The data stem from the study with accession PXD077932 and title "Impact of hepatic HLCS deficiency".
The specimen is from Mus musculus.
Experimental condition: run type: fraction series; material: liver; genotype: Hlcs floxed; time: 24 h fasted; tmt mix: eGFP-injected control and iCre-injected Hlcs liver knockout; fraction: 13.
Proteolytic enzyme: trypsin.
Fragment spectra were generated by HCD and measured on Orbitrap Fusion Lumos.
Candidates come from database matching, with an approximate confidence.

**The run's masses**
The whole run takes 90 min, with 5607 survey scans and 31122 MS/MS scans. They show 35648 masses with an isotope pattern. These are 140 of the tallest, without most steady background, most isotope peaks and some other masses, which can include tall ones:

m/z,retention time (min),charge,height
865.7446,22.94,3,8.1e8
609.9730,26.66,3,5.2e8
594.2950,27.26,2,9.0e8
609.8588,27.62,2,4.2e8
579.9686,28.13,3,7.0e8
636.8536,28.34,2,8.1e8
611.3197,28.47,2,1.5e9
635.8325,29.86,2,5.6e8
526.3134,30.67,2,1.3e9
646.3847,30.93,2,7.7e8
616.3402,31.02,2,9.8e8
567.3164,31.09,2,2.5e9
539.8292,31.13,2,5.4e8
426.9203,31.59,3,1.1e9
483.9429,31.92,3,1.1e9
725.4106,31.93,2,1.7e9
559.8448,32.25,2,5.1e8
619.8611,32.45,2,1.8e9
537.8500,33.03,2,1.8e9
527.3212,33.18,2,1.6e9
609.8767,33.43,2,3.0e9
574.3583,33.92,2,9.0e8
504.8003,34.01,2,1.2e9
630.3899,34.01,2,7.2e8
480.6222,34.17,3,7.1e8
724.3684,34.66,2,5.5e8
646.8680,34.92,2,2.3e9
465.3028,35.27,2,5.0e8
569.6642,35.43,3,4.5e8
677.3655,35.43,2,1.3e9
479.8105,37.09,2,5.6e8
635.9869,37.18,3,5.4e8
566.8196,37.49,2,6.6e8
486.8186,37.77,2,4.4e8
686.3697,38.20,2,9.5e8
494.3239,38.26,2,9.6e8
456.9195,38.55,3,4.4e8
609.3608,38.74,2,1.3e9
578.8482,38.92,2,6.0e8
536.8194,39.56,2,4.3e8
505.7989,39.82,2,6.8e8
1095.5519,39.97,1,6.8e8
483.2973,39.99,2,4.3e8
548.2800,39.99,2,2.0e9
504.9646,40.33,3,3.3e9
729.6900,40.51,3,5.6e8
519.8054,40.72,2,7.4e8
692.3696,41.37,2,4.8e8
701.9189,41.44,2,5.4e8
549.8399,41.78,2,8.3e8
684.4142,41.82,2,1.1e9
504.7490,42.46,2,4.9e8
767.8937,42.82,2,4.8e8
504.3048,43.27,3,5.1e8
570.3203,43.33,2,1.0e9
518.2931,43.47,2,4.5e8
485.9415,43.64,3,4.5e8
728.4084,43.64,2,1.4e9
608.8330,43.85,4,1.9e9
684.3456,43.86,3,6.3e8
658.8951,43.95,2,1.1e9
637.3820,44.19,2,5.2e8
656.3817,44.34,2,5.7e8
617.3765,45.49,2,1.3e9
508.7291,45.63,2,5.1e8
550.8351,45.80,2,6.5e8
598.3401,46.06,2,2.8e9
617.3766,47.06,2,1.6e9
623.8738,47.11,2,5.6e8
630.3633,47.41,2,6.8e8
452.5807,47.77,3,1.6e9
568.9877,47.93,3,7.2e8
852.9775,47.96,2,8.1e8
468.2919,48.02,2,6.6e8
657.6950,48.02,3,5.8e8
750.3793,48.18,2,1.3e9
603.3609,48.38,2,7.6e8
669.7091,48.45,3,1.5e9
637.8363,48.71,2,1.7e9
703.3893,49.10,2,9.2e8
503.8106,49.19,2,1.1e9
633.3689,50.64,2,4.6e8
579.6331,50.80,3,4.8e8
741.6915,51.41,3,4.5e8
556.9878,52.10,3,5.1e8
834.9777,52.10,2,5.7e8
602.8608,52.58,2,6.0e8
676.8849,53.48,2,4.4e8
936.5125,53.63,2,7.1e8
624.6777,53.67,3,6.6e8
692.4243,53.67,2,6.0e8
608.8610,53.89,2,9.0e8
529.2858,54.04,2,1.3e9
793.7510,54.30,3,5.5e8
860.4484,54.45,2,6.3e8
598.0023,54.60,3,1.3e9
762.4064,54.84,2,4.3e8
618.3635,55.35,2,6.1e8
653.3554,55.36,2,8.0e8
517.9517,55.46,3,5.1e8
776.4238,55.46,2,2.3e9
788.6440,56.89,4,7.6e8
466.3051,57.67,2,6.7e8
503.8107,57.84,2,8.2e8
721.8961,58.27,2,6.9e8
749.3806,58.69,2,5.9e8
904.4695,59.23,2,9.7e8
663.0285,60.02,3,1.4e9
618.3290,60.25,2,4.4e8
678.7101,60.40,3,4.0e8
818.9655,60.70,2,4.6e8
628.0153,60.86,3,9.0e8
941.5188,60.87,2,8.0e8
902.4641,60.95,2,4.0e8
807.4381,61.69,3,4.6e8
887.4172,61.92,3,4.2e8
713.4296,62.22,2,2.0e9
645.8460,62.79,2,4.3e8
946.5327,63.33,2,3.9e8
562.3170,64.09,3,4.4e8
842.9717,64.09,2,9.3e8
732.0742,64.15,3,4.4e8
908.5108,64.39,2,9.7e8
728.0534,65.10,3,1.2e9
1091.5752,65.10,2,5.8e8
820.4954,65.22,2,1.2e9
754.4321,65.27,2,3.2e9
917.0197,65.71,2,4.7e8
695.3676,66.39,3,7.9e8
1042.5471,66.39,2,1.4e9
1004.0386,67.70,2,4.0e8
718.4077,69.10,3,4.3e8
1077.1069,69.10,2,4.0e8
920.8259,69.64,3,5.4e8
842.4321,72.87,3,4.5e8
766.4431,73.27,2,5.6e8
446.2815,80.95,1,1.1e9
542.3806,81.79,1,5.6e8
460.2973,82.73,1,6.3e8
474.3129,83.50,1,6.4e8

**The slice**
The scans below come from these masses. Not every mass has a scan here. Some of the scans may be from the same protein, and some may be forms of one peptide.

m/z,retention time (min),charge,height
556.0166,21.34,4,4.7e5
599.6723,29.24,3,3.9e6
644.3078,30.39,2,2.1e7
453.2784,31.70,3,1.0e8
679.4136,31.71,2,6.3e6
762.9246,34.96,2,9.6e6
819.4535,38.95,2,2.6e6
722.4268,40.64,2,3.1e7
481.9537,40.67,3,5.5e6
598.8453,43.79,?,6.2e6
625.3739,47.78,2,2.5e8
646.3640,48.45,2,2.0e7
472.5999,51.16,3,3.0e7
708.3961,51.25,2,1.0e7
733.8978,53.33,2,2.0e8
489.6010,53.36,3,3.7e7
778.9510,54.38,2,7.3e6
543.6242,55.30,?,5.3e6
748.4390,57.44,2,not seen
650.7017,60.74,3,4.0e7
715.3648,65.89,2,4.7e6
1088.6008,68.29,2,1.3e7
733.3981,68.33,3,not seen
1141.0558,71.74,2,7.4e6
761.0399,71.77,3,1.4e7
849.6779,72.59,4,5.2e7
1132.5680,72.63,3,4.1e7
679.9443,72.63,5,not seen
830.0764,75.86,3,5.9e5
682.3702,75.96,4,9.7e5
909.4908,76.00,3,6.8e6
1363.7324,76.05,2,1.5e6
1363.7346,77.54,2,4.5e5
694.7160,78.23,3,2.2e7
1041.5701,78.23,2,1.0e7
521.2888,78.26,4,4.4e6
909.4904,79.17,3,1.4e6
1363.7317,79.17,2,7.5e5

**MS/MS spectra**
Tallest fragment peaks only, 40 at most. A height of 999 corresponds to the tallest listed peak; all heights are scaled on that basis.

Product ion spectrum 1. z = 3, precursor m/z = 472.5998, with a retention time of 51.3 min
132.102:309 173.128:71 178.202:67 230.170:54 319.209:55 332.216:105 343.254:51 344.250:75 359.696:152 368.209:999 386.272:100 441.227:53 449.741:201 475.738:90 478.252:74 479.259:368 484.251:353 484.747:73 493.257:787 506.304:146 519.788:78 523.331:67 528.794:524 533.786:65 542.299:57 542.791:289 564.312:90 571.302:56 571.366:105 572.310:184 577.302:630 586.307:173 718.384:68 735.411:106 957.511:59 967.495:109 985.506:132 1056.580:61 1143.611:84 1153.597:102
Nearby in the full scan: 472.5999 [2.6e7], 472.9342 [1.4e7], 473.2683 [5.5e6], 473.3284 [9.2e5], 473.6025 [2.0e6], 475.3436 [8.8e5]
Rank 1: (+229.16)-ILDEQYHIR (prob. 85%)
From: Apolipoprotein B-100 (Apob, E9Q414)
Annotated peaks: 571.37 b3 | 571.30 y4-17 | 230.17 intact tag | 343.25 b1

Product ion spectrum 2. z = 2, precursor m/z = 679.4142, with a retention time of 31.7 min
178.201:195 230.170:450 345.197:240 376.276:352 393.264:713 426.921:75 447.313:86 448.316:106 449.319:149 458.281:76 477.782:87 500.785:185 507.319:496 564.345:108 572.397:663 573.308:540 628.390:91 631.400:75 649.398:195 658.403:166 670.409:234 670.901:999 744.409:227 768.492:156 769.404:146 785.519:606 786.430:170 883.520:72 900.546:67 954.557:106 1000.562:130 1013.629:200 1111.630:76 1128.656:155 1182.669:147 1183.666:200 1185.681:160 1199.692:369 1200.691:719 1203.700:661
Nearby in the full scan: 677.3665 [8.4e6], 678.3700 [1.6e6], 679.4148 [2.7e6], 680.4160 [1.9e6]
Rank 1: (+229.16)-DIDGRPVK(+229.16) (prob. 99%)
From: Dehydrogenase/reductase SDR family member 1 (Dhrs1, Q99L04)
Annotated peaks: 670.90 prec-17^2 | 393.26 y5^2 | 572.40 y3 | 785.52 y5 | 573.31 b3 | 507.32 y7^2 | 230.17 intact tag | 376.28 y1 | 345.20 b1 | 670.41 prec-18^2 | 1013.63 y7 | 786.43 b5 | 768.49 y5-17 | 769.40 b5-17 | 458.28 b2 | 883.52 y6-17 | 900.55 y6

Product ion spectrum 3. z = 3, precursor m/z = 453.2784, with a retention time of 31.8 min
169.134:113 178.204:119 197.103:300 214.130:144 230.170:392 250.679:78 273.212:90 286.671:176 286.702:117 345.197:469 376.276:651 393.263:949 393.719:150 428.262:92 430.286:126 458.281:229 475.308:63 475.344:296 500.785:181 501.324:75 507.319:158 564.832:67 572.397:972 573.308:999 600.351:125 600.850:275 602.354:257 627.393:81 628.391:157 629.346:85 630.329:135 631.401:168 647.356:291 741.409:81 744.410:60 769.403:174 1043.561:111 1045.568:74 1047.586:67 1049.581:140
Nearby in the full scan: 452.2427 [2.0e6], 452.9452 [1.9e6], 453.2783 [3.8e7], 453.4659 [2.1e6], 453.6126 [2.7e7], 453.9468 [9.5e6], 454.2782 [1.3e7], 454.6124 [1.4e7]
Same neutral mass as scan 2, in a different charge state and at about the same time. The peaks in common include that scan's b1, b2, b3, y1, y3, y5^2 and y7^2.
Rank 1: (+229.16)-DIDGRPVK(+229.16) (prob. 99%)
From: Dehydrogenase/reductase SDR family member 1 (Dhrs1, Q99L04)
Annotated peaks: 573.31 b3 | 572.40 y3 | 393.26 y5^2 | 376.28 y1 | 345.20 b1 | 230.17 intact tag | 475.34 y2 | 458.28 b2 | 769.40 b5-17 | 507.32 y7^2 | 393.72 b5^2 | 214.13 int GR | 630.33 b4 | 430.29 a2 | 286.70 y3^2

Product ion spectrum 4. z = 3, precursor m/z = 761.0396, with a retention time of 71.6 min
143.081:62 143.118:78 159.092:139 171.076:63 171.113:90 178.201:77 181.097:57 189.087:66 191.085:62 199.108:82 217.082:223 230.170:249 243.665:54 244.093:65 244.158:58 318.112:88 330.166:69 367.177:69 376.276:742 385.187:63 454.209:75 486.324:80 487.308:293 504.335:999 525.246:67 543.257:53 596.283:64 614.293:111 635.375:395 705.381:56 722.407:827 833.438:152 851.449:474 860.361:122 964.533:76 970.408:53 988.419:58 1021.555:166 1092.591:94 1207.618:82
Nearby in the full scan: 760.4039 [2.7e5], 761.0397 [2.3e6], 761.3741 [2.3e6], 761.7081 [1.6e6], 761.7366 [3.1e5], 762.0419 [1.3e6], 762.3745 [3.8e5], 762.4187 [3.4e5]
Rank 1: TDLPTWSAAMDAGLESMQK(+229.16) (prob. 99%)
From: Triokinase/FMN cyclase (Tkfc, Q8VC30)
Annotated peaks: 504.34 y2 | 722.41 y4 | 376.28 y1 | 851.45 y5 | 635.38 y3 | 487.31 y2-17 | 230.17 intact tag | 217.08 b2 | 1021.56 y7 | 833.44 y5-18 | 159.09 Imm-W | 614.29 int PTWSAA | 1092.59 y8 | 171.11 int GL | 318.11 int AMD | 199.11 int PT | 1207.62 y9 | 486.32 y2-18 | 143.12 int GL-28 | 964.53 y6 | 367.18 int PTW-18 | 330.17 b3 | 189.09 a2 | 244.09 int DAG | 385.19 int PTW | 143.08 int AA | 244.16 y2-17^2 | 181.10 int PT-18 | 705.38 y4-17 | 543.26 int PTWSA

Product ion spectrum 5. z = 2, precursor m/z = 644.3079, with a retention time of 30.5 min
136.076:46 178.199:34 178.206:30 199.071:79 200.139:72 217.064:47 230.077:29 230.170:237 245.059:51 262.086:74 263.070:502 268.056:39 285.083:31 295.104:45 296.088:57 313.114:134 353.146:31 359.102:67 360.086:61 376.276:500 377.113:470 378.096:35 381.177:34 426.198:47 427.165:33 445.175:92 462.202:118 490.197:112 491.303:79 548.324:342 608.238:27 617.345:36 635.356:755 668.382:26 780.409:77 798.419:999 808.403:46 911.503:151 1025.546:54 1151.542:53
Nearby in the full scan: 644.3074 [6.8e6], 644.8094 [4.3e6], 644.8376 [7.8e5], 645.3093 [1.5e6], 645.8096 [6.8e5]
Rank 1: M(+15.99)DNIYSGDK(+229.16) (prob. 99%)
From: Apolipoprotein B-100 (Apob, E9Q414)
Annotated peaks: 798.42 y5 | 635.36 y4 | 263.07 b2 | 376.28 y1 | 377.11 b3 | 548.32 y3 | 230.17 intact tag | 911.50 y6 | 313.11 b3-64 | 462.20 a4 | 490.20 b4 | 199.07 b2-64 | 491.30 y2 | 780.41 y5-18 | 359.10 b3-18 | 360.09 b3-17 | 1025.55 y7 | 245.06 b2-18 | 426.20 b4-64 | 136.08 Imm-Y | 617.35 y4-18 | 230.08 int DN

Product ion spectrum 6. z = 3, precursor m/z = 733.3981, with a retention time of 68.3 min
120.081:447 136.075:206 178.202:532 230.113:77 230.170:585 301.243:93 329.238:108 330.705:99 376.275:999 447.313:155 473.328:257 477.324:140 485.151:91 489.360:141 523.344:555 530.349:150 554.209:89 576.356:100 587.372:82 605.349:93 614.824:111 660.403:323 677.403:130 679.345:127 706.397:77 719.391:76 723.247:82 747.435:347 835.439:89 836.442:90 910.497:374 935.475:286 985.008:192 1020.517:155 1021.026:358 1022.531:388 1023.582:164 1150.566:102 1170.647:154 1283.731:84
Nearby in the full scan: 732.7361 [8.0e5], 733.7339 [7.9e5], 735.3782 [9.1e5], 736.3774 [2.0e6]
Rank 1: none found

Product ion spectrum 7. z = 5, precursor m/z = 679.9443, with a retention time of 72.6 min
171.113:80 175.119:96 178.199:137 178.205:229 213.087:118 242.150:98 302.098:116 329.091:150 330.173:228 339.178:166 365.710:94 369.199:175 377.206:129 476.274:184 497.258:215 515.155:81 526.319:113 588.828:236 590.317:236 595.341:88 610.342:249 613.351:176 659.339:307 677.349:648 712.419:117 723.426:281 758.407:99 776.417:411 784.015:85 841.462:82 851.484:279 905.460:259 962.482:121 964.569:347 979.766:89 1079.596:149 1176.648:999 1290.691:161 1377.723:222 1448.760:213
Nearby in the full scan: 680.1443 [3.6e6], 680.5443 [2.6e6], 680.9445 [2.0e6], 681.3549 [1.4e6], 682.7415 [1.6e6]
Rank 1: (+229.16)-M(+15.99)VNSVEGC(+57.02)ADDALAGLVASNPDLQLLQGHR (prob. 99%)
From: Triokinase/FMN cyclase (Tkfc, Q8VC30)
Annotated peaks: 1176.65 y10 | 677.35 b4 | 776.42 b5 | 964.57 y8 | 659.34 b4-18 | 723.43 y6 | 851.48 y7 | 905.46 b6 | 610.34 y5 | 590.32 b3 | 588.83 y10^2 | 1377.72 y12 | 497.26 y4 | 1448.76 y13 | 476.27 b2 | 613.35 b4-64 | 369.20 y3 | 1290.69 y11 | 1079.60 y9 | 377.21 b1 | 962.48 b7 | 213.09 int PD | 712.42 b5-64 | 302.10 int ADD | 526.32 b3-64 | 758.41 b5-18 | 242.15 int LQ | 175.12 y1 | 841.46 b6-64 | 171.11 int GL

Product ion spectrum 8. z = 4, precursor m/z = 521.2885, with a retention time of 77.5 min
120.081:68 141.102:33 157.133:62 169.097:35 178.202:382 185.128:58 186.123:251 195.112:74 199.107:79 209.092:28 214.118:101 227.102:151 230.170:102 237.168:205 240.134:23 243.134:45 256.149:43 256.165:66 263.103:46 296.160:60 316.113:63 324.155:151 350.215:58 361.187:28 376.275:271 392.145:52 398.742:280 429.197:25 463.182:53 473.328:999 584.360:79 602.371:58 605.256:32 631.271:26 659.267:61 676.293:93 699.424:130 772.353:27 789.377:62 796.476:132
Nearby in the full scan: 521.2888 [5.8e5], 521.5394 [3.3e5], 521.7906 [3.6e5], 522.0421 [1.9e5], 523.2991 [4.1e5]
Rank 1: NVFDEAILAALEPPEPK(+229.16) (prob. 99%)
From: Cell division control protein 42 homolog (Cdc42, P60766)
Annotated peaks: 473.33 y2 | 398.74 y5^2 | 376.28 y1 | 186.12 a2 | 237.17 y2^2 | 324.16 int EPP | 227.10 int EP | 796.48 y5 | 699.42 y4 | 230.17 intact tag | 214.12 b2 | 676.29 b6 | 199.11 int EP-28 | 584.36 y3-18 | 195.11 int PP | 120.08 Imm-F | 256.17 int LAA | 316.11 int DEA | 157.13 int AI-28 | 789.38 b7 | 659.27 b6-17 | 185.13 int AI | 602.37 y3 | 350.22 y4^2 | 463.18 int FDEA | 392.15 int FDE | 263.10 int FD | 243.13 int LE | 605.26 b5 | 209.09 int EP-18 | 361.19 b3 | 772.35 b7-17 | 429.20 int DEAI

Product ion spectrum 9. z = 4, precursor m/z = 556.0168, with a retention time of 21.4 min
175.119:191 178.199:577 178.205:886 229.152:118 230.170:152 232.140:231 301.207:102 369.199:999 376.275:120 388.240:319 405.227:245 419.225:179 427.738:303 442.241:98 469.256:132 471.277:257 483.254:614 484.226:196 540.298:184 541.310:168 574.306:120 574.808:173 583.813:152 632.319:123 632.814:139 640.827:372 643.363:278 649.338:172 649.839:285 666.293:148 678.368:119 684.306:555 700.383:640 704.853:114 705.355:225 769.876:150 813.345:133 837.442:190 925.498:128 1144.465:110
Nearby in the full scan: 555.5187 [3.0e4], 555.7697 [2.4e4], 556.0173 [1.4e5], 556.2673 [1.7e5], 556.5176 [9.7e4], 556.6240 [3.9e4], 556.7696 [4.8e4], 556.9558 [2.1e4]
Rank 1: (+229.16)-ASPASGHQLSDQEEADHGR (prob. 99%)
From: Tight junction protein ZO-3 (Tjp3, Q9QXY1)
Annotated peaks: 369.20 y3 | 700.38 b6 | 483.25 b8^2 | 684.31 y6 | 640.83 b11^2 | 388.24 b2 | 643.36 b5 | 232.14 y2 | 484.23 y4 | 175.12 y1 | 837.44 b7 | 419.23 b7^2 | 230.17 intact tag | 666.29 y6-18 | 813.35 y7 | 574.31 b10-18^2 | 704.85 b12^2 | 301.21 b1

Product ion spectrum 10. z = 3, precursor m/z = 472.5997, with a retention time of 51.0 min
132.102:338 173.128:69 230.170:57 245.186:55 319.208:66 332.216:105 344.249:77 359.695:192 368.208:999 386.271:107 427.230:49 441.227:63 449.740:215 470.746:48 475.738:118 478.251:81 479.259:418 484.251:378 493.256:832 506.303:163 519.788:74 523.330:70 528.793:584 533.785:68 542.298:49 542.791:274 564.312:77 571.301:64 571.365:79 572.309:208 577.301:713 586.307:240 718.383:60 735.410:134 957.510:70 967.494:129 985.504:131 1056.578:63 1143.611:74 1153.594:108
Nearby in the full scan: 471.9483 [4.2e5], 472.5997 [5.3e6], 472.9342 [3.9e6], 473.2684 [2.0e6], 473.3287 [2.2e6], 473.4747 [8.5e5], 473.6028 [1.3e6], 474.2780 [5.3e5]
Rank 1: (+229.16)-ILDEQYHIR (prob. 50%); or (+229.16)-VEIPQDC(+57.02)VLL as its M+1 isotope (prob. 25%)
More than one peptide fits the precursor and some of the fragments.
From: Apolipoprotein B-100 (Apob, E9Q414), if the peptide is right
Annotated peaks, assuming the first: 571.37 b3 | 571.30 y4-17 | 230.17 intact tag

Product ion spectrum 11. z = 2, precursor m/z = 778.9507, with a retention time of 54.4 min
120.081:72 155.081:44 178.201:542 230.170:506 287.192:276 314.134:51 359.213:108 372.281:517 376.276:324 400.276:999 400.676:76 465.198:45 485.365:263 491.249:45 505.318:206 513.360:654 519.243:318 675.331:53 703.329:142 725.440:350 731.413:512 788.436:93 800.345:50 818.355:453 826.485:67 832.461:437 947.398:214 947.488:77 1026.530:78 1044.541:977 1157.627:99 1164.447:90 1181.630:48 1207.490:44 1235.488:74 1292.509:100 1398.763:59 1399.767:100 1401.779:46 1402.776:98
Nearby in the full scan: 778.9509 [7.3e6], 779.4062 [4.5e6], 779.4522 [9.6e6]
Rank 1: (+229.16)-GLIPDTPEEK(+229.16) (prob. 99%)
From: Serine racemase (Srr, Q9QZX7)
Annotated peaks: 400.28 b2 | 1044.54 y7 | 513.36 b3 | 372.28 a2 | 731.41 y4 | 230.17 intact tag | 832.46 y5 | 725.44 b5 | 376.28 y1 | 287.19 b1 | 485.37 a3 | 505.32 y2 | 1157.63 y8 | 1026.53 y7-18 | 947.49 y6 | 826.49 b6 | 314.13 int PDT | 1181.63 b9

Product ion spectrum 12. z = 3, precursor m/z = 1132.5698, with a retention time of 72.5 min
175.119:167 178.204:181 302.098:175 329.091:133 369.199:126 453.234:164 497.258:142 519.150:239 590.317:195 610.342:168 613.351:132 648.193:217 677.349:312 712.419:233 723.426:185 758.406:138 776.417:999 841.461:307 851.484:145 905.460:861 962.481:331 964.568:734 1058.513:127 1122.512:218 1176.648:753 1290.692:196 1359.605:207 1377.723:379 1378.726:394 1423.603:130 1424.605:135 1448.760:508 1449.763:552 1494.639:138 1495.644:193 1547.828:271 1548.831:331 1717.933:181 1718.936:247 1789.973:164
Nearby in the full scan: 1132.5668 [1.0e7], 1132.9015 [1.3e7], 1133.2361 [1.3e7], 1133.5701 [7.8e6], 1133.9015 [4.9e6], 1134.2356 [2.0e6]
The same neutral mass as scan 7, at another charge and at about the same time. Recurring here: scan 7's y5, y6, y7, y8, y10, y11, y12 and y13.
Rank 1: (+229.16)-M(+15.99)VNSVEGC(+57.02)ADDALAGLVASNPDLQLLQGHR (prob. 99%)
From: Triokinase/FMN cyclase (Tkfc, Q8VC30)
Annotated peaks: 776.42 b5 | 905.46 b6 | 1176.65 y10 | 964.57 y8 | 1449.76 y13 13C | 1448.76 y13 | 1378.73 y12 13C | 1377.72 y12 | 1548.83 y14 13C | 962.48 b7 | 677.35 b4 | 841.46 b6-64 | 1547.83 y14 | 1718.94 y16 13C | 712.42 b5-64 | 1122.51 b8 | 1359.61 b11-64 | 1290.69 y11 | 590.32 b3 | 1495.64 b12 13C | 723.43 y6 | 1717.93 y16 | 302.10 int ADD | 610.34 y5 | 175.12 y1 | 851.48 y7 | 497.26 y4 | 1494.64 b12 | 758.41 b5-18 | 1424.61 b11 13C | 613.35 b4-64 | 1423.60 b11 | 1058.51 b8-64 | 369.20 y3

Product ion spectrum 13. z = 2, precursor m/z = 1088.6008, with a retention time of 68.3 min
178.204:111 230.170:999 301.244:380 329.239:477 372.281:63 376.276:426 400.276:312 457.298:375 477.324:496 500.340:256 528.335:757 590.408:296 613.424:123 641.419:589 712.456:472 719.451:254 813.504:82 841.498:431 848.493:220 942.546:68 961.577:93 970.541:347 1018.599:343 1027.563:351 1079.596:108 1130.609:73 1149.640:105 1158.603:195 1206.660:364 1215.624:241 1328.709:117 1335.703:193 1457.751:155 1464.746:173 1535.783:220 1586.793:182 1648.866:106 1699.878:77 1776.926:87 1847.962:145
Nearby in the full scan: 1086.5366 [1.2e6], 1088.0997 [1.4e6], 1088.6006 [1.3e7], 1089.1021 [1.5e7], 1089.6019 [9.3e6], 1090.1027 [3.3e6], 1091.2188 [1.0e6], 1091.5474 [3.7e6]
Rank 1: (+229.16)-VAGALAEEGMGLEEITK(+229.16) (prob. 99%)
From: Triokinase/FMN cyclase (Tkfc, Q8VC30)
Annotated peaks: 230.17 intact tag | 528.34 b4 | 641.42 b5 | 477.32 y2 | 329.24 b1 | 712.46 b6 | 841.50 b7 | 376.28 y1 | 301.24 a1 | 457.30 b3 | 1206.66 y9 | 1027.56 b9 | 970.54 b8 | 1018.60 y7 | 400.28 b2 | 590.41 y3 | 500.34 a4 | 719.45 y4 | 1215.62 b11 | 1535.78 y12 | 848.49 y5 | 1158.60 b10 | 1335.70 y10 | 1586.79 b14 | 1464.75 y11 | 1457.75 b13 | 1847.96 y16 | 613.42 a5 | 1328.71 b12 | 1079.60 prec-18^2 | 1648.87 y13 | 1149.64 y8 | 961.58 y6 | 1776.93 y15 | 813.50 a7 | 1699.88 b15 | 1130.61 a10 | 942.55 a8 | 372.28 a2

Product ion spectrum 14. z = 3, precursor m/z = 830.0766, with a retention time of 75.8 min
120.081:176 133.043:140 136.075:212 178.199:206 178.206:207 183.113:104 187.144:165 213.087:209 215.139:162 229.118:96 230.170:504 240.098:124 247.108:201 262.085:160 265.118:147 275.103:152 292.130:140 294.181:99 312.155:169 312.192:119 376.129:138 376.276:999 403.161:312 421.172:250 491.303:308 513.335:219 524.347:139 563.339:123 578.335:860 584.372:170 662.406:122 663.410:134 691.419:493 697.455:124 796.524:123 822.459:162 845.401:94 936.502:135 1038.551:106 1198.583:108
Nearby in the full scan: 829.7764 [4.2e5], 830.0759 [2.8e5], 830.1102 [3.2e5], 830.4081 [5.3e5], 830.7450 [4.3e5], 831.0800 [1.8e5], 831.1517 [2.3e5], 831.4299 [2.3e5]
Rank 1: EYQVETIVDTLC(+57.02)TNMLSDK(+229.16) (prob. 90%)
From: Cullin-associated NEDD8-dissociated protein 1 (Cand1, Q6ZQ38)
Annotated peaks: 376.28 y1 | 578.34 y3 | 230.17 intact tag | 691.42 y4 | 403.16 b3-18 | 491.30 y2 | 421.17 b3 | 136.08 Imm-Y | 187.14 int TI-28 | 215.14 int TI | 822.46 y5 | 262.09 int C(+57.02)T | 275.10 b2-18 | 265.12 a2 | 292.13 int YQ | 133.04 Imm-C(cam) | 376.13 int C(+57.02)TN | 936.50 y6 | 229.12 int VE | 845.40 b7-18

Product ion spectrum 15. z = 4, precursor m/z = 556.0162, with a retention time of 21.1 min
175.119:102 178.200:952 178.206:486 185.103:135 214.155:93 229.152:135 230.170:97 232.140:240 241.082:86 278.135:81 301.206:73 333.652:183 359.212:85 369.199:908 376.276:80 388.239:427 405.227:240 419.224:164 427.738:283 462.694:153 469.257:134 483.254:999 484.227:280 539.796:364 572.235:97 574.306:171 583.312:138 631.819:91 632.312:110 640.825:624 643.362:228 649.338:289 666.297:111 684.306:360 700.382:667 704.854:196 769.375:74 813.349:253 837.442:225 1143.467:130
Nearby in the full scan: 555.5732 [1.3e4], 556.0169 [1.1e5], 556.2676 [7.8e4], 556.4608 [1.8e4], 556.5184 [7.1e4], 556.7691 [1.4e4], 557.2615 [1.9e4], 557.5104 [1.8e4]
Same precursor as scan 9 and at about the same time. Recurring here: that scan's b11^2, b12^2, y1, y2, y3, y4, y6 and y7.
Rank 1: (+229.16)-ASPASGHQLSDQEEADHGR (prob. 99%)
From: Tight junction protein ZO-3 (Tjp3, Q9QXY1)
Annotated peaks: 483.25 b8^2 | 369.20 y3 | 700.38 b6 | 640.83 b11^2 | 388.24 b2 | 539.80 b9^2 | 684.31 y6 | 484.23 y4 | 813.35 y7 | 232.14 y2 | 643.36 b5 | 837.44 b7 | 704.85 b12^2 | 333.65 y6-18^2 | 574.31 b10-18^2 | 419.22 b7^2 | 462.69 y8-17^2 | 583.31 b10^2 | 185.10 y3^2 | 1143.47 y10 | 666.30 y6-18 | 632.31 b11-17^2 | 175.12 y1 | 230.17 intact tag | 572.24 y10^2 | 631.82 b11-18^2 | 278.14 y5^2 | 769.38 b13^2 | 301.21 b1

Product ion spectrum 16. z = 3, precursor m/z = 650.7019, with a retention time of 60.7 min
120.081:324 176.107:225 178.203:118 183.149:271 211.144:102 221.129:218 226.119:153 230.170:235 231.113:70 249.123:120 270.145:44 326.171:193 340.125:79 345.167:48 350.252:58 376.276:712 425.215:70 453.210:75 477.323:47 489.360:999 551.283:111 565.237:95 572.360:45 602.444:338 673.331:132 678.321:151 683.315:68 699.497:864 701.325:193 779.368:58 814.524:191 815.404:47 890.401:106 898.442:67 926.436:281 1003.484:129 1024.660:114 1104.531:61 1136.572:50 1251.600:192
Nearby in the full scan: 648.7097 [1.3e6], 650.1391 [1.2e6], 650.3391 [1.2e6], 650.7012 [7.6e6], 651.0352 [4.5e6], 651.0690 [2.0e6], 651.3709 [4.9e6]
Rank 1: FTISDHPQPIDPLLK(+229.16) (prob. 99%)
From: Cullin-associated NEDD8-dissociated protein 1 (Cand1, Q6ZQ38)
Annotated peaks: 489.36 y2 | 699.50 y4 | 376.28 y1 | 602.44 y3 | 120.08 Imm-F | 926.44 b8 | 183.15 int PI-28 | 230.17 intact tag | 221.13 a2 | 326.17 int PID | 701.33 b6 | 1251.60 b11 | 814.52 y5 | 226.12 int PQ | 673.33 a6 | 249.12 b2 | 1024.66 y7 | 551.28 int PQPID | 211.14 int PI | 340.13 int SDH | 453.21 int ISDH | 231.11 b2-18 | 683.32 b6-18 | 898.44 a8 | 350.25 y4^2 | 1136.57 b10

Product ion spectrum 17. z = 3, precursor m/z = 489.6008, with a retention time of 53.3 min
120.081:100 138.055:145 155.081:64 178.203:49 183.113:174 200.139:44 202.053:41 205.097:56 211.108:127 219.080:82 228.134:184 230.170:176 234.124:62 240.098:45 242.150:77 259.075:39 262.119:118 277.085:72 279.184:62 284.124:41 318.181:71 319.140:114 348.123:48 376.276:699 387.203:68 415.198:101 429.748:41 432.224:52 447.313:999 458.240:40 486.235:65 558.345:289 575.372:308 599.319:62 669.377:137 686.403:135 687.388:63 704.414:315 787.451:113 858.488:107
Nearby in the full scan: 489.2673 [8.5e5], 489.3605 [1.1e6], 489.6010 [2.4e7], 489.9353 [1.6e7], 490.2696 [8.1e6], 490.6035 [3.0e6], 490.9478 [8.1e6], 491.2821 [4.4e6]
Rank 1: LNFGLAM(+15.99)EQAK(+229.16) (prob. 99%)
From: Triokinase/FMN cyclase (Tkfc, Q8VC30)
Annotated peaks: 447.31 y2 | 376.28 y1 | 704.41 y4 | 575.37 y3 | 558.35 y3-17 | 228.13 b2 | 230.17 intact tag | 686.40 y4-18 | 211.11 b2-17 | 262.12 int NF | 319.14 int NFG | 787.45 y5-64 | 858.49 y6-64 | 415.20 b4-17 | 120.08 Imm-F | 219.08 int AM(+15.99) | 242.15 int GLA | 277.09 int M(+15.99)E | 318.18 int FGL | 687.39 y4-17 | 234.12 int NF-28 | 599.32 b6-17 | 205.10 int FG | 432.22 b4 | 348.12 int AM(+15.99)E | 200.14 a2 | 259.08 int M(+15.99)E-18

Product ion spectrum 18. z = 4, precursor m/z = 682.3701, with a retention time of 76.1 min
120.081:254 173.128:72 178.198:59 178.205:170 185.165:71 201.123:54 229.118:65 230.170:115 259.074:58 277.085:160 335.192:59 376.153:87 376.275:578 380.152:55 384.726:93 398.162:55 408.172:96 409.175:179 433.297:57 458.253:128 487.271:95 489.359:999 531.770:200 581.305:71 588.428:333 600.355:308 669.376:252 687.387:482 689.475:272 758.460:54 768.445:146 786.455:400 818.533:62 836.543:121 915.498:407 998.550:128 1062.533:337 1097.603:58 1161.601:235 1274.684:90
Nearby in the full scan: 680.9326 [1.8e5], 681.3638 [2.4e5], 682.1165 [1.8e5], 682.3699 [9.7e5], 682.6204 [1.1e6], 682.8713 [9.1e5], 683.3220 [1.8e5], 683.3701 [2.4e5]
Rank 1: (+229.16)-AEGISVEM(+15.99)VIVEDDSAFTVLK(+229.16) (prob. 99%)
From: Triokinase/FMN cyclase (Tkfc, Q8VC30)
Annotated peaks: 489.36 y2 | 376.28 y1 | 687.39 b5 | 915.50 b7 | 786.46 b6 | 1062.53 b8 | 588.43 y3 | 600.36 b4 | 689.48 y4 | 120.08 Imm-F | 669.38 b5-18 | 1161.60 b9 | 277.09 int EM(+15.99) | 768.45 b6-18 | 836.54 y5 | 230.17 intact tag | 487.27 b3 | 1274.68 b10 | 376.15 int VEM(+15.99) | 173.13 int IS-28 | 229.12 int VE | 818.53 y5-18 | 1097.60 b9-64 | 259.07 int EM(+15.99)-18 | 758.46 a6 | 201.12 int IS

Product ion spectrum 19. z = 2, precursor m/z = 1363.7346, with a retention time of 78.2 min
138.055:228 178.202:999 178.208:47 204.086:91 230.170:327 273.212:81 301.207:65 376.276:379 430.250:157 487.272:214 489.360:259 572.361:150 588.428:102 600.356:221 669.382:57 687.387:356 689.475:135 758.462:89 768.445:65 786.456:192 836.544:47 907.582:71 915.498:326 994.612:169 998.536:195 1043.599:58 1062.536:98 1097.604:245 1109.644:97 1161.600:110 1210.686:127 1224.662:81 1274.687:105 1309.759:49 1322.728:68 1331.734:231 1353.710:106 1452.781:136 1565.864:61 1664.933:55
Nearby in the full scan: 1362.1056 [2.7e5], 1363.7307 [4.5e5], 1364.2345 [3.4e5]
The same neutral mass as scan 18, at another charge, but 2 min later. Shared peaks include that scan's b8, b9, b10, y1, y2, y3, y4 and y5.
Rank 1: (+229.16)-AEGISVEM(+15.99)VIVEDDSAFTVLK(+229.16) (prob. 99%)
From: Triokinase/FMN cyclase (Tkfc, Q8VC30)
Annotated peaks: 376.28 y1 | 687.39 b5 | 230.17 intact tag | 915.50 b7 | 489.36 y2 | 1097.60 b9-64 | 1331.73 prec-64^2 | 600.36 b4 | 487.27 b3 | 998.54 b8-64 | 786.46 b6 | 994.61 y7 | 430.25 b2 | 572.36 a4 | 1452.78 y11 | 689.48 y4 | 1210.69 b10-64 | 1161.60 b9 | 1353.71 y10 | 1274.69 b10 | 588.43 y3 | 1062.54 b8 | 1109.64 y8 | 758.46 a6 | 1224.66 y9 | 273.21 a1 | 907.58 y6 | 768.45 b6-18 | 301.21 b1 | 1565.86 y12 | 669.38 b5-18 | 1664.93 y13 | 1309.76 b11-64 | 836.54 y5

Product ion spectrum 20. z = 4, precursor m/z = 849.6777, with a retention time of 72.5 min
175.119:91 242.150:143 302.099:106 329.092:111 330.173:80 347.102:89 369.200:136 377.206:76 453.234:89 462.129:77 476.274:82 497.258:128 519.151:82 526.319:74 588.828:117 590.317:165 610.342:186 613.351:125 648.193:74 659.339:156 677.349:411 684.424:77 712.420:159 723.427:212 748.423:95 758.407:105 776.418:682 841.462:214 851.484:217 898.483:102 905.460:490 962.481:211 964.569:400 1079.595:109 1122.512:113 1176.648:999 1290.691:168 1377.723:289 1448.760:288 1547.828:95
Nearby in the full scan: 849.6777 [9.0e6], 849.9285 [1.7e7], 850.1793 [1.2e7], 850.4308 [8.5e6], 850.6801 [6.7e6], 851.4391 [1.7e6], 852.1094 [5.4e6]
Same neutral mass as scan 7, at another charge and at about the same time. Shared peaks include that scan's y7, y8, y9, y10, y10^2, y11, y12 and y13.
Rank 1: (+229.16)-M(+15.99)VNSVEGC(+57.02)ADDALAGLVASNPDLQLLQGHR (prob. 99%)
From: Triokinase/FMN cyclase (Tkfc, Q8VC30)
Annotated peaks: 1176.65 y10 | 776.42 b5 | 905.46 b6 | 677.35 b4 | 964.57 y8 | 1377.72 y12 | 1448.76 y13 | 851.48 y7 | 841.46 b6-64 | 723.43 y6 | 962.48 b7 | 610.34 y5 | 1290.69 y11 | 590.32 b3 | 712.42 b5-64 | 659.34 b4-18 | 242.15 int LQ | 369.20 y3 | 497.26 y4 | 613.35 b4-64 | 588.83 y10^2 | 1122.51 b8 | 329.09 int EGC(+57.02)-18 | 1079.60 y9 | 302.10 int ADD | 758.41 b5-18 | 898.48 b7-64 | 1547.83 y14 | 748.42 a5 | 175.12 y1 | 347.10 int EGC(+57.02) | 476.27 b2 | 462.13 int C(+57.02)ADD | 377.21 b1 | 526.32 b3-64

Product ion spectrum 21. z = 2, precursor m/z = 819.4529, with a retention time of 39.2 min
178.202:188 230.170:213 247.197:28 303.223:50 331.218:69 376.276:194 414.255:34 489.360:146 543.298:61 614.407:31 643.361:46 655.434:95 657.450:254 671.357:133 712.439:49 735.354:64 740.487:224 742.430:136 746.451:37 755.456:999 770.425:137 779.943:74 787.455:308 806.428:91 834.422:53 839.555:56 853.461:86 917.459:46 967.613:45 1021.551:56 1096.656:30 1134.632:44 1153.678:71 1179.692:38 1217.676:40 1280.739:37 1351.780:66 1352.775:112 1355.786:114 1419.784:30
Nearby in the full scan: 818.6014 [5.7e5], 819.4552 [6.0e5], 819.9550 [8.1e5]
Rank 1: (+229.16)-TM(+15.99)EQVM(+15.99)PALK(+229.16) (prob. 99%)
From: Apolipoprotein B-100 (Apob, E9Q414)
Annotated peaks: 787.46 y5-17 | 657.45 y4 | 740.49 y5-64 | 230.17 intact tag | 376.28 y1 | 489.36 y2 | 770.43 b5-64 | 671.36 b4-64 | 806.43 a5 | 331.22 b1 | 735.35 b4 | 543.30 b3-64 | 839.56 y6-64 | 834.42 b5 | 303.22 a1 | 917.46 b6-64 | 967.61 y7-64 | 414.26 b2-64 | 1096.66 y8-64

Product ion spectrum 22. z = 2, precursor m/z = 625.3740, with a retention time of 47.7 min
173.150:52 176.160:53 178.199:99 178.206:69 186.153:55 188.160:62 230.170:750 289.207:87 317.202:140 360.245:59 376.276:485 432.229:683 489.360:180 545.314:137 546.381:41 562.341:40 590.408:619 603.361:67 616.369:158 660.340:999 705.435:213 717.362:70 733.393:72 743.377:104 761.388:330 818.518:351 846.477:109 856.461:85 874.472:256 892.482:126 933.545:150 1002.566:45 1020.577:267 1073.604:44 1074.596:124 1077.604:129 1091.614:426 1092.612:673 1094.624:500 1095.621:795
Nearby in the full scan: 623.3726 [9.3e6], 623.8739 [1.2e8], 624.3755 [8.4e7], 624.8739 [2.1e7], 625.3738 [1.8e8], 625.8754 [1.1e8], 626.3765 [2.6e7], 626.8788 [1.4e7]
Rank 1: (+229.16)-SDLDTLK(+229.16) (prob. 99%)
From: Triokinase/FMN cyclase (Tkfc, Q8VC30) (or a close relative)
Annotated peaks: 660.34 b4 | 230.17 intact tag | 432.23 b2 | 590.41 y3 | 376.28 y1 | 818.52 y5 | 761.39 b5 | 874.47 b6 | 705.44 y4 | 489.36 y2 | 616.37 prec-18^2 | 933.55 y6 | 317.20 b1 | 545.31 b3 | 846.48 a6 | 743.38 b5-18 | 289.21 a1 | 856.46 b6-18 | 733.39 a5

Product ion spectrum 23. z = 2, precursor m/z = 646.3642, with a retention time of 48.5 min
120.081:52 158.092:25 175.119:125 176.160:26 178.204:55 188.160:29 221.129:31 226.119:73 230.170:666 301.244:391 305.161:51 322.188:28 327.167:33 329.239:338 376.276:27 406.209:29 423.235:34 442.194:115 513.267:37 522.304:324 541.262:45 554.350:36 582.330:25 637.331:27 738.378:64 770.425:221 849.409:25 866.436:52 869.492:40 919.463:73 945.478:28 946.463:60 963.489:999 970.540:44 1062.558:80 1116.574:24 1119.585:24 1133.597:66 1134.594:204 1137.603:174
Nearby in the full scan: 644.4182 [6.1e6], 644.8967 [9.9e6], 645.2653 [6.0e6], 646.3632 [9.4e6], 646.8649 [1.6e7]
Rank 1: (+229.16)-VPQTDVTFR (prob. 99%)
From: Apolipoprotein B-100 (Apob, E9Q414)
Annotated peaks: 963.49 y8 | 230.17 intact tag | 301.24 a1 | 329.24 b1 | 522.30 y4 | 770.43 b5 | 175.12 y1 | 442.19 int PQTD | 226.12 int PQ | 738.38 y6 | 946.46 y8-17 | 866.44 y7 | 120.08 Imm-F | 305.16 y2-17 | 541.26 int PQTDV | 970.54 b7 | 869.49 b6 | 554.35 b3 | 423.24 y3 | 327.17 int PQT | 406.21 y3-17 | 322.19 y2 | 945.48 y8-18 | 637.33 y5 | 158.09 y1-17 | 849.41 y7-17

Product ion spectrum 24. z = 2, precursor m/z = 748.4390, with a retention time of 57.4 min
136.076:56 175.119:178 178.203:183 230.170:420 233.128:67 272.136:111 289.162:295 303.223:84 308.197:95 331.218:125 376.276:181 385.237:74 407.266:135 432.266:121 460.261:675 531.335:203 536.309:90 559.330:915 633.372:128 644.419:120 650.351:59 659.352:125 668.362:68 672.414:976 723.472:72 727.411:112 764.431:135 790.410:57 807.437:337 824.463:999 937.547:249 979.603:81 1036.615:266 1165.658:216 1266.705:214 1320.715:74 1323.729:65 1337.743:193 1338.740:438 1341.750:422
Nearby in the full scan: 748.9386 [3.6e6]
Rank 1: (+229.16)-TEVIPPLVENR (prob. 99%)
From: Apolipoprotein B-100 (Apob, E9Q414)
Annotated peaks: 824.46 y7 | 672.41 b4 | 559.33 b3 | 460.26 b2 | 230.17 intact tag | 807.44 y7-17 | 289.16 y2 | 1036.62 y9 | 937.55 y8 | 1165.66 y10 | 531.34 a3 | 175.12 y1 | 407.27 int VIPP | 331.22 b1 | 432.27 a2 | 644.42 a4 | 727.41 y6 | 272.14 y2-17 | 308.20 int IPP | 536.31 int PPLVE | 303.22 a1 | 979.60 b7 | 650.35 int PPLVEN

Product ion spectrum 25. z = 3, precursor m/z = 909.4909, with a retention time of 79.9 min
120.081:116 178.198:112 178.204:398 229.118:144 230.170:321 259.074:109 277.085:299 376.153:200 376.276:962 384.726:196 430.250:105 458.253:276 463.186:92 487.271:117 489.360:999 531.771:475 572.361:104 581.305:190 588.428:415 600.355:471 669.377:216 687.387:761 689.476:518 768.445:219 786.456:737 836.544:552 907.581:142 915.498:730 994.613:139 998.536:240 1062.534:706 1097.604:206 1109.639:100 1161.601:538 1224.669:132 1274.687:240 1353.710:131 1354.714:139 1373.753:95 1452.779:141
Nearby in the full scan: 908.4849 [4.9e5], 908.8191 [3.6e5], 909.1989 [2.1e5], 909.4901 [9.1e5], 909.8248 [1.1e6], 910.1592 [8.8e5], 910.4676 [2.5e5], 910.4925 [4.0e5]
Same neutral mass as scan 18, in a different charge state, but 4 min later. Shared peaks include that scan's b8, b9, b10, y1, y2, y3, y4 and y5.
Rank 1: (+229.16)-AEGISVEM(+15.99)VIVEDDSAFTVLK(+229.16) (prob. 99%)
From: Triokinase/FMN cyclase (Tkfc, Q8VC30)
Annotated peaks: 489.36 y2 | 376.28 y1 | 687.39 b5 | 786.46 b6 | 915.50 b7 | 1062.53 b8 | 836.54 y5 | 1161.60 b9 | 689.48 y4 | 600.36 b4 | 588.43 y3 | 230.17 intact tag | 277.09 int EM(+15.99) | 1274.69 b10 | 998.54 b8-64 | 768.45 b6-18 | 669.38 b5-18 | 1097.60 b9-64 | 376.15 int VEM(+15.99) | 229.12 int VE | 907.58 y6 | 1452.78 y11 | 994.61 y7 | 1354.71 y10 13C | 1224.67 y9 | 1353.71 y10 | 487.27 b3 | 120.08 Imm-F | 259.07 int EM(+15.99)-18 | 430.25 b2 | 572.36 a4 | 1109.64 y8 | 1373.75 b11 | 463.19 int SVEM(+15.99)

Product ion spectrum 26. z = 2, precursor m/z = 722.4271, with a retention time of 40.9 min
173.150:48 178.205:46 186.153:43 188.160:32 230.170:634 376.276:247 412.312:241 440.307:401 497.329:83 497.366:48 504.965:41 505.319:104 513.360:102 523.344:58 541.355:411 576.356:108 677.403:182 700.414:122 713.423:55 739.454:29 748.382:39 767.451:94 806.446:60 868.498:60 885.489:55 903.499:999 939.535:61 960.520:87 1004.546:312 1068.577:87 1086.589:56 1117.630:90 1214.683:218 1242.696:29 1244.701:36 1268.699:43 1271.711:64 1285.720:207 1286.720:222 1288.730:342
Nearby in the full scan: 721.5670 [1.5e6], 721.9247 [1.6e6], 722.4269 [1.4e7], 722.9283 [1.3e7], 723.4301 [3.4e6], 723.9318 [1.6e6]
Rank 1: (+229.16)-PITPETAEK(+229.16) (prob. 99%)
From: Cell division control protein 42 homolog (Cdc42, P60766)
Annotated peaks: 903.50 y6 | 230.17 intact tag | 541.36 b3 | 440.31 b2 | 1004.55 y7 | 376.28 y1 | 412.31 a2 | 677.40 y4 | 576.36 y3 | 505.32 y2 | 513.36 a3 | 767.45 b5 | 1117.63 y8 | 1068.58 b8 | 939.54 b7 | 806.45 y5 | 868.50 b6 | 523.34 b3-18 | 713.42 prec-18^2 | 885.49 y6-18 | 739.45 a5

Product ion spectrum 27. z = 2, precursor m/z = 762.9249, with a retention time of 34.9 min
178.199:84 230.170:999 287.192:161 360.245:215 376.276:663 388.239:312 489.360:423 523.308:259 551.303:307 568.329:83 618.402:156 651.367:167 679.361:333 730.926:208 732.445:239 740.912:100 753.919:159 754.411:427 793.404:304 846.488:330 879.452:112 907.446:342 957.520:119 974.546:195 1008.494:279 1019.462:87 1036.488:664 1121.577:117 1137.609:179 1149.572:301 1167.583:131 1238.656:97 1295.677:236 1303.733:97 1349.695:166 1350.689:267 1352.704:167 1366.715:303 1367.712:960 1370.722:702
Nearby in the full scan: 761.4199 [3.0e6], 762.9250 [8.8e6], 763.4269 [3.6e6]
Rank 1: (+229.16)-GTYQNNELK(+229.16) (prob. 99%)
From: Apolipoprotein B-100 (Apob, E9Q414)
Annotated peaks: 230.17 intact tag | 1036.49 b7 | 376.28 y1 | 754.41 prec-17^2 | 489.36 y2 | 907.45 b6 | 679.36 b4 | 846.49 y5 | 388.24 b2 | 551.30 b3 | 793.40 b5 | 1149.57 b8 | 1008.49 a7 | 523.31 a3 | 732.45 y4 | 360.25 a2 | 974.55 y6 | 1137.61 y7 | 651.37 a4 | 287.19 b1 | 753.92 prec-18^2 | 618.40 y3 | 957.52 y6-17 | 1121.58 a8 | 879.45 a6 | 1238.66 y8 | 1019.46 b7-17

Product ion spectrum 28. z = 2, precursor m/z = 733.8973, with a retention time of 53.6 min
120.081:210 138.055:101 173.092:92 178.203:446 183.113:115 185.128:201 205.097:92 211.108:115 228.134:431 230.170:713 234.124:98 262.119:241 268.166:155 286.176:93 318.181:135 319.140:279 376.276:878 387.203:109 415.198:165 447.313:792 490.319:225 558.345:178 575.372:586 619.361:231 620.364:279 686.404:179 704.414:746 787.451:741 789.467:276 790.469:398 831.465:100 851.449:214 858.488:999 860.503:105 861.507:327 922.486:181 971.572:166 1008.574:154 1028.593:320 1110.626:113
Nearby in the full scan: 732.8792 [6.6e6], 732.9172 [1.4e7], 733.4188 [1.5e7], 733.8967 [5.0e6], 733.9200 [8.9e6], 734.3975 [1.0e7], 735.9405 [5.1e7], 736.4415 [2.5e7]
Same neutral mass as scan 17, in a different charge state and at about the same time. Recurring here: scan 17's b2, y1, y2, y3 and y4.
Rank 1: LNFGLAM(+15.99)EQAK(+229.16) (prob. 99%)
From: Triokinase/FMN cyclase (Tkfc, Q8VC30)
Annotated peaks: 858.49 y6-64 | 376.28 y1 | 447.31 y2 | 704.41 y4 | 787.45 y5-64 | 230.17 intact tag | 575.37 y3 | 228.13 b2 | 1028.59 y8-64 | 319.14 int NFG | 851.45 y5 | 120.08 Imm-F | 922.49 y6 | 686.40 y4-18 | 558.35 y3-17 | 971.57 y7-64 | 415.20 b4-17 | 318.18 int FGL | 211.11 b2-17

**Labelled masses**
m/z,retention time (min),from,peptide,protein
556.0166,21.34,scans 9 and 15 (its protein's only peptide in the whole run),(+229.16)-ASPASGHQLSDQEEADHGR,Tjp3 (rests on one peptide)
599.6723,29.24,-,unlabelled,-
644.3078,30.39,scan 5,M(+15.99)DNIYSGDK(+229.16),Apob
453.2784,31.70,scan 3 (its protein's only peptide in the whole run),(+229.16)-DIDGRPVK(+229.16),Dhrs1 (rests on one peptide)
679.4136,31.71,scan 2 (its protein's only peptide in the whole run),(+229.16)-DIDGRPVK(+229.16),Dhrs1 (rests on one peptide)
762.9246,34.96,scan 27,(+229.16)-GTYQNNELK(+229.16),Apob
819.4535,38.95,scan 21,(+229.16)-TM(+15.99)EQVM(+15.99)PALK(+229.16),Apob
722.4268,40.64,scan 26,(+229.16)-PITPETAEK(+229.16),Cdc42
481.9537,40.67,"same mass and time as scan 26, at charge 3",(+229.16)-PITPETAEK(+229.16),Cdc42
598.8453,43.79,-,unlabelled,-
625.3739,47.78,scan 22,(+229.16)-SDLDTLK(+229.16),Tkfc (or a close relative)
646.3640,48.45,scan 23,(+229.16)-VPQTDVTFR,Apob
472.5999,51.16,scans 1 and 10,(+229.16)-ILDEQYHIR,Apob
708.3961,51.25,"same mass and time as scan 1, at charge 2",(+229.16)-ILDEQYHIR,Apob
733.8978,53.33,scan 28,LNFGLAM(+15.99)EQAK(+229.16),Tkfc
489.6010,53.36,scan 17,LNFGLAM(+15.99)EQAK(+229.16),Tkfc
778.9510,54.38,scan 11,(+229.16)-GLIPDTPEEK(+229.16),Srr
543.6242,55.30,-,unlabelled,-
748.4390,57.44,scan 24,(+229.16)-TEVIPPLVENR,Apob
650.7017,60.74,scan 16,FTISDHPQPIDPLLK(+229.16),Cand1
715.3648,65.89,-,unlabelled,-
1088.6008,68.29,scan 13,(+229.16)-VAGALAEEGMGLEEITK(+229.16),Tkfc
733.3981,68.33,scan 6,unlabelled,-
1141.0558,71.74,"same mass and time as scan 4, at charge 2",TDLPTWSAAMDAGLESMQK(+229.16),Tkfc
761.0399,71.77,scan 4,TDLPTWSAAMDAGLESMQK(+229.16),Tkfc
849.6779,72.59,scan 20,(+229.16)-M(+15.99)VNSVEGC(+57.02)ADDALAGLVASNPDLQLLQGHR,Tkfc
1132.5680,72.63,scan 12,(+229.16)-M(+15.99)VNSVEGC(+57.02)ADDALAGLVASNPDLQLLQGHR,Tkfc
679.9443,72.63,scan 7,(+229.16)-M(+15.99)VNSVEGC(+57.02)ADDALAGLVASNPDLQLLQGHR,Tkfc
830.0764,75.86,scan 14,EYQVETIVDTLC(+57.02)TNMLSDK(+229.16),Cand1
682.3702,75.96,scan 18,(+229.16)-AEGISVEM(+15.99)VIVEDDSAFTVLK(+229.16),Tkfc
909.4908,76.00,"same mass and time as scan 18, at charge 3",(+229.16)-AEGISVEM(+15.99)VIVEDDSAFTVLK(+229.16),Tkfc
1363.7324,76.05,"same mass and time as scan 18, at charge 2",(+229.16)-AEGISVEM(+15.99)VIVEDDSAFTVLK(+229.16),Tkfc
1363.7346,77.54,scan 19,(+229.16)-AEGISVEM(+15.99)VIVEDDSAFTVLK(+229.16),Tkfc
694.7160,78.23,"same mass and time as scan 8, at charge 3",NVFDEAILAALEPPEPK(+229.16),Cdc42
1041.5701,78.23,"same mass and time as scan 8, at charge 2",NVFDEAILAALEPPEPK(+229.16),Cdc42
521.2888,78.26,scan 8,NVFDEAILAALEPPEPK(+229.16),Cdc42
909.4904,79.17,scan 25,(+229.16)-AEGISVEM(+15.99)VIVEDDSAFTVLK(+229.16),Tkfc
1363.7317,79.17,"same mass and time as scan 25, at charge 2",(+229.16)-AEGISVEM(+15.99)VIVEDDSAFTVLK(+229.16),Tkfc

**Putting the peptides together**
- Scans 1, 5, 21, 23, 24 and 27: 6 peptides of Apolipoprotein B-100 (Apob, E9Q414). These scans cover residues 498-507, 950-960, 1216-1224, 1770-1778, 1829-1837 and 2210-2218 of its 4505 residues. Scan 10 may belong here too.
- Scans 4, 7, 12, 13, 17, 18, 19, 20, 22, 25 and 28: 6 peptides of Triokinase/FMN cyclase (Tkfc, Q8VC30). These scans cover residues 6-35, 40-46, 116-147, 163-179 and 466-484 of its 578 residues. 1 of the peptides could also come from a close relative.
- Scans 8 and 26: 2 peptides of Cell division control protein 42 homolog (Cdc42, P60766). These scans cover residues 136-144 and 167-183 of its 191 residues.
- Scans 14 and 16: 2 peptides of Cullin-associated NEDD8-dissociated protein 1 (Cand1, Q6ZQ38). These scans cover residues 81-99 and 991-1005 of its 1230 residues.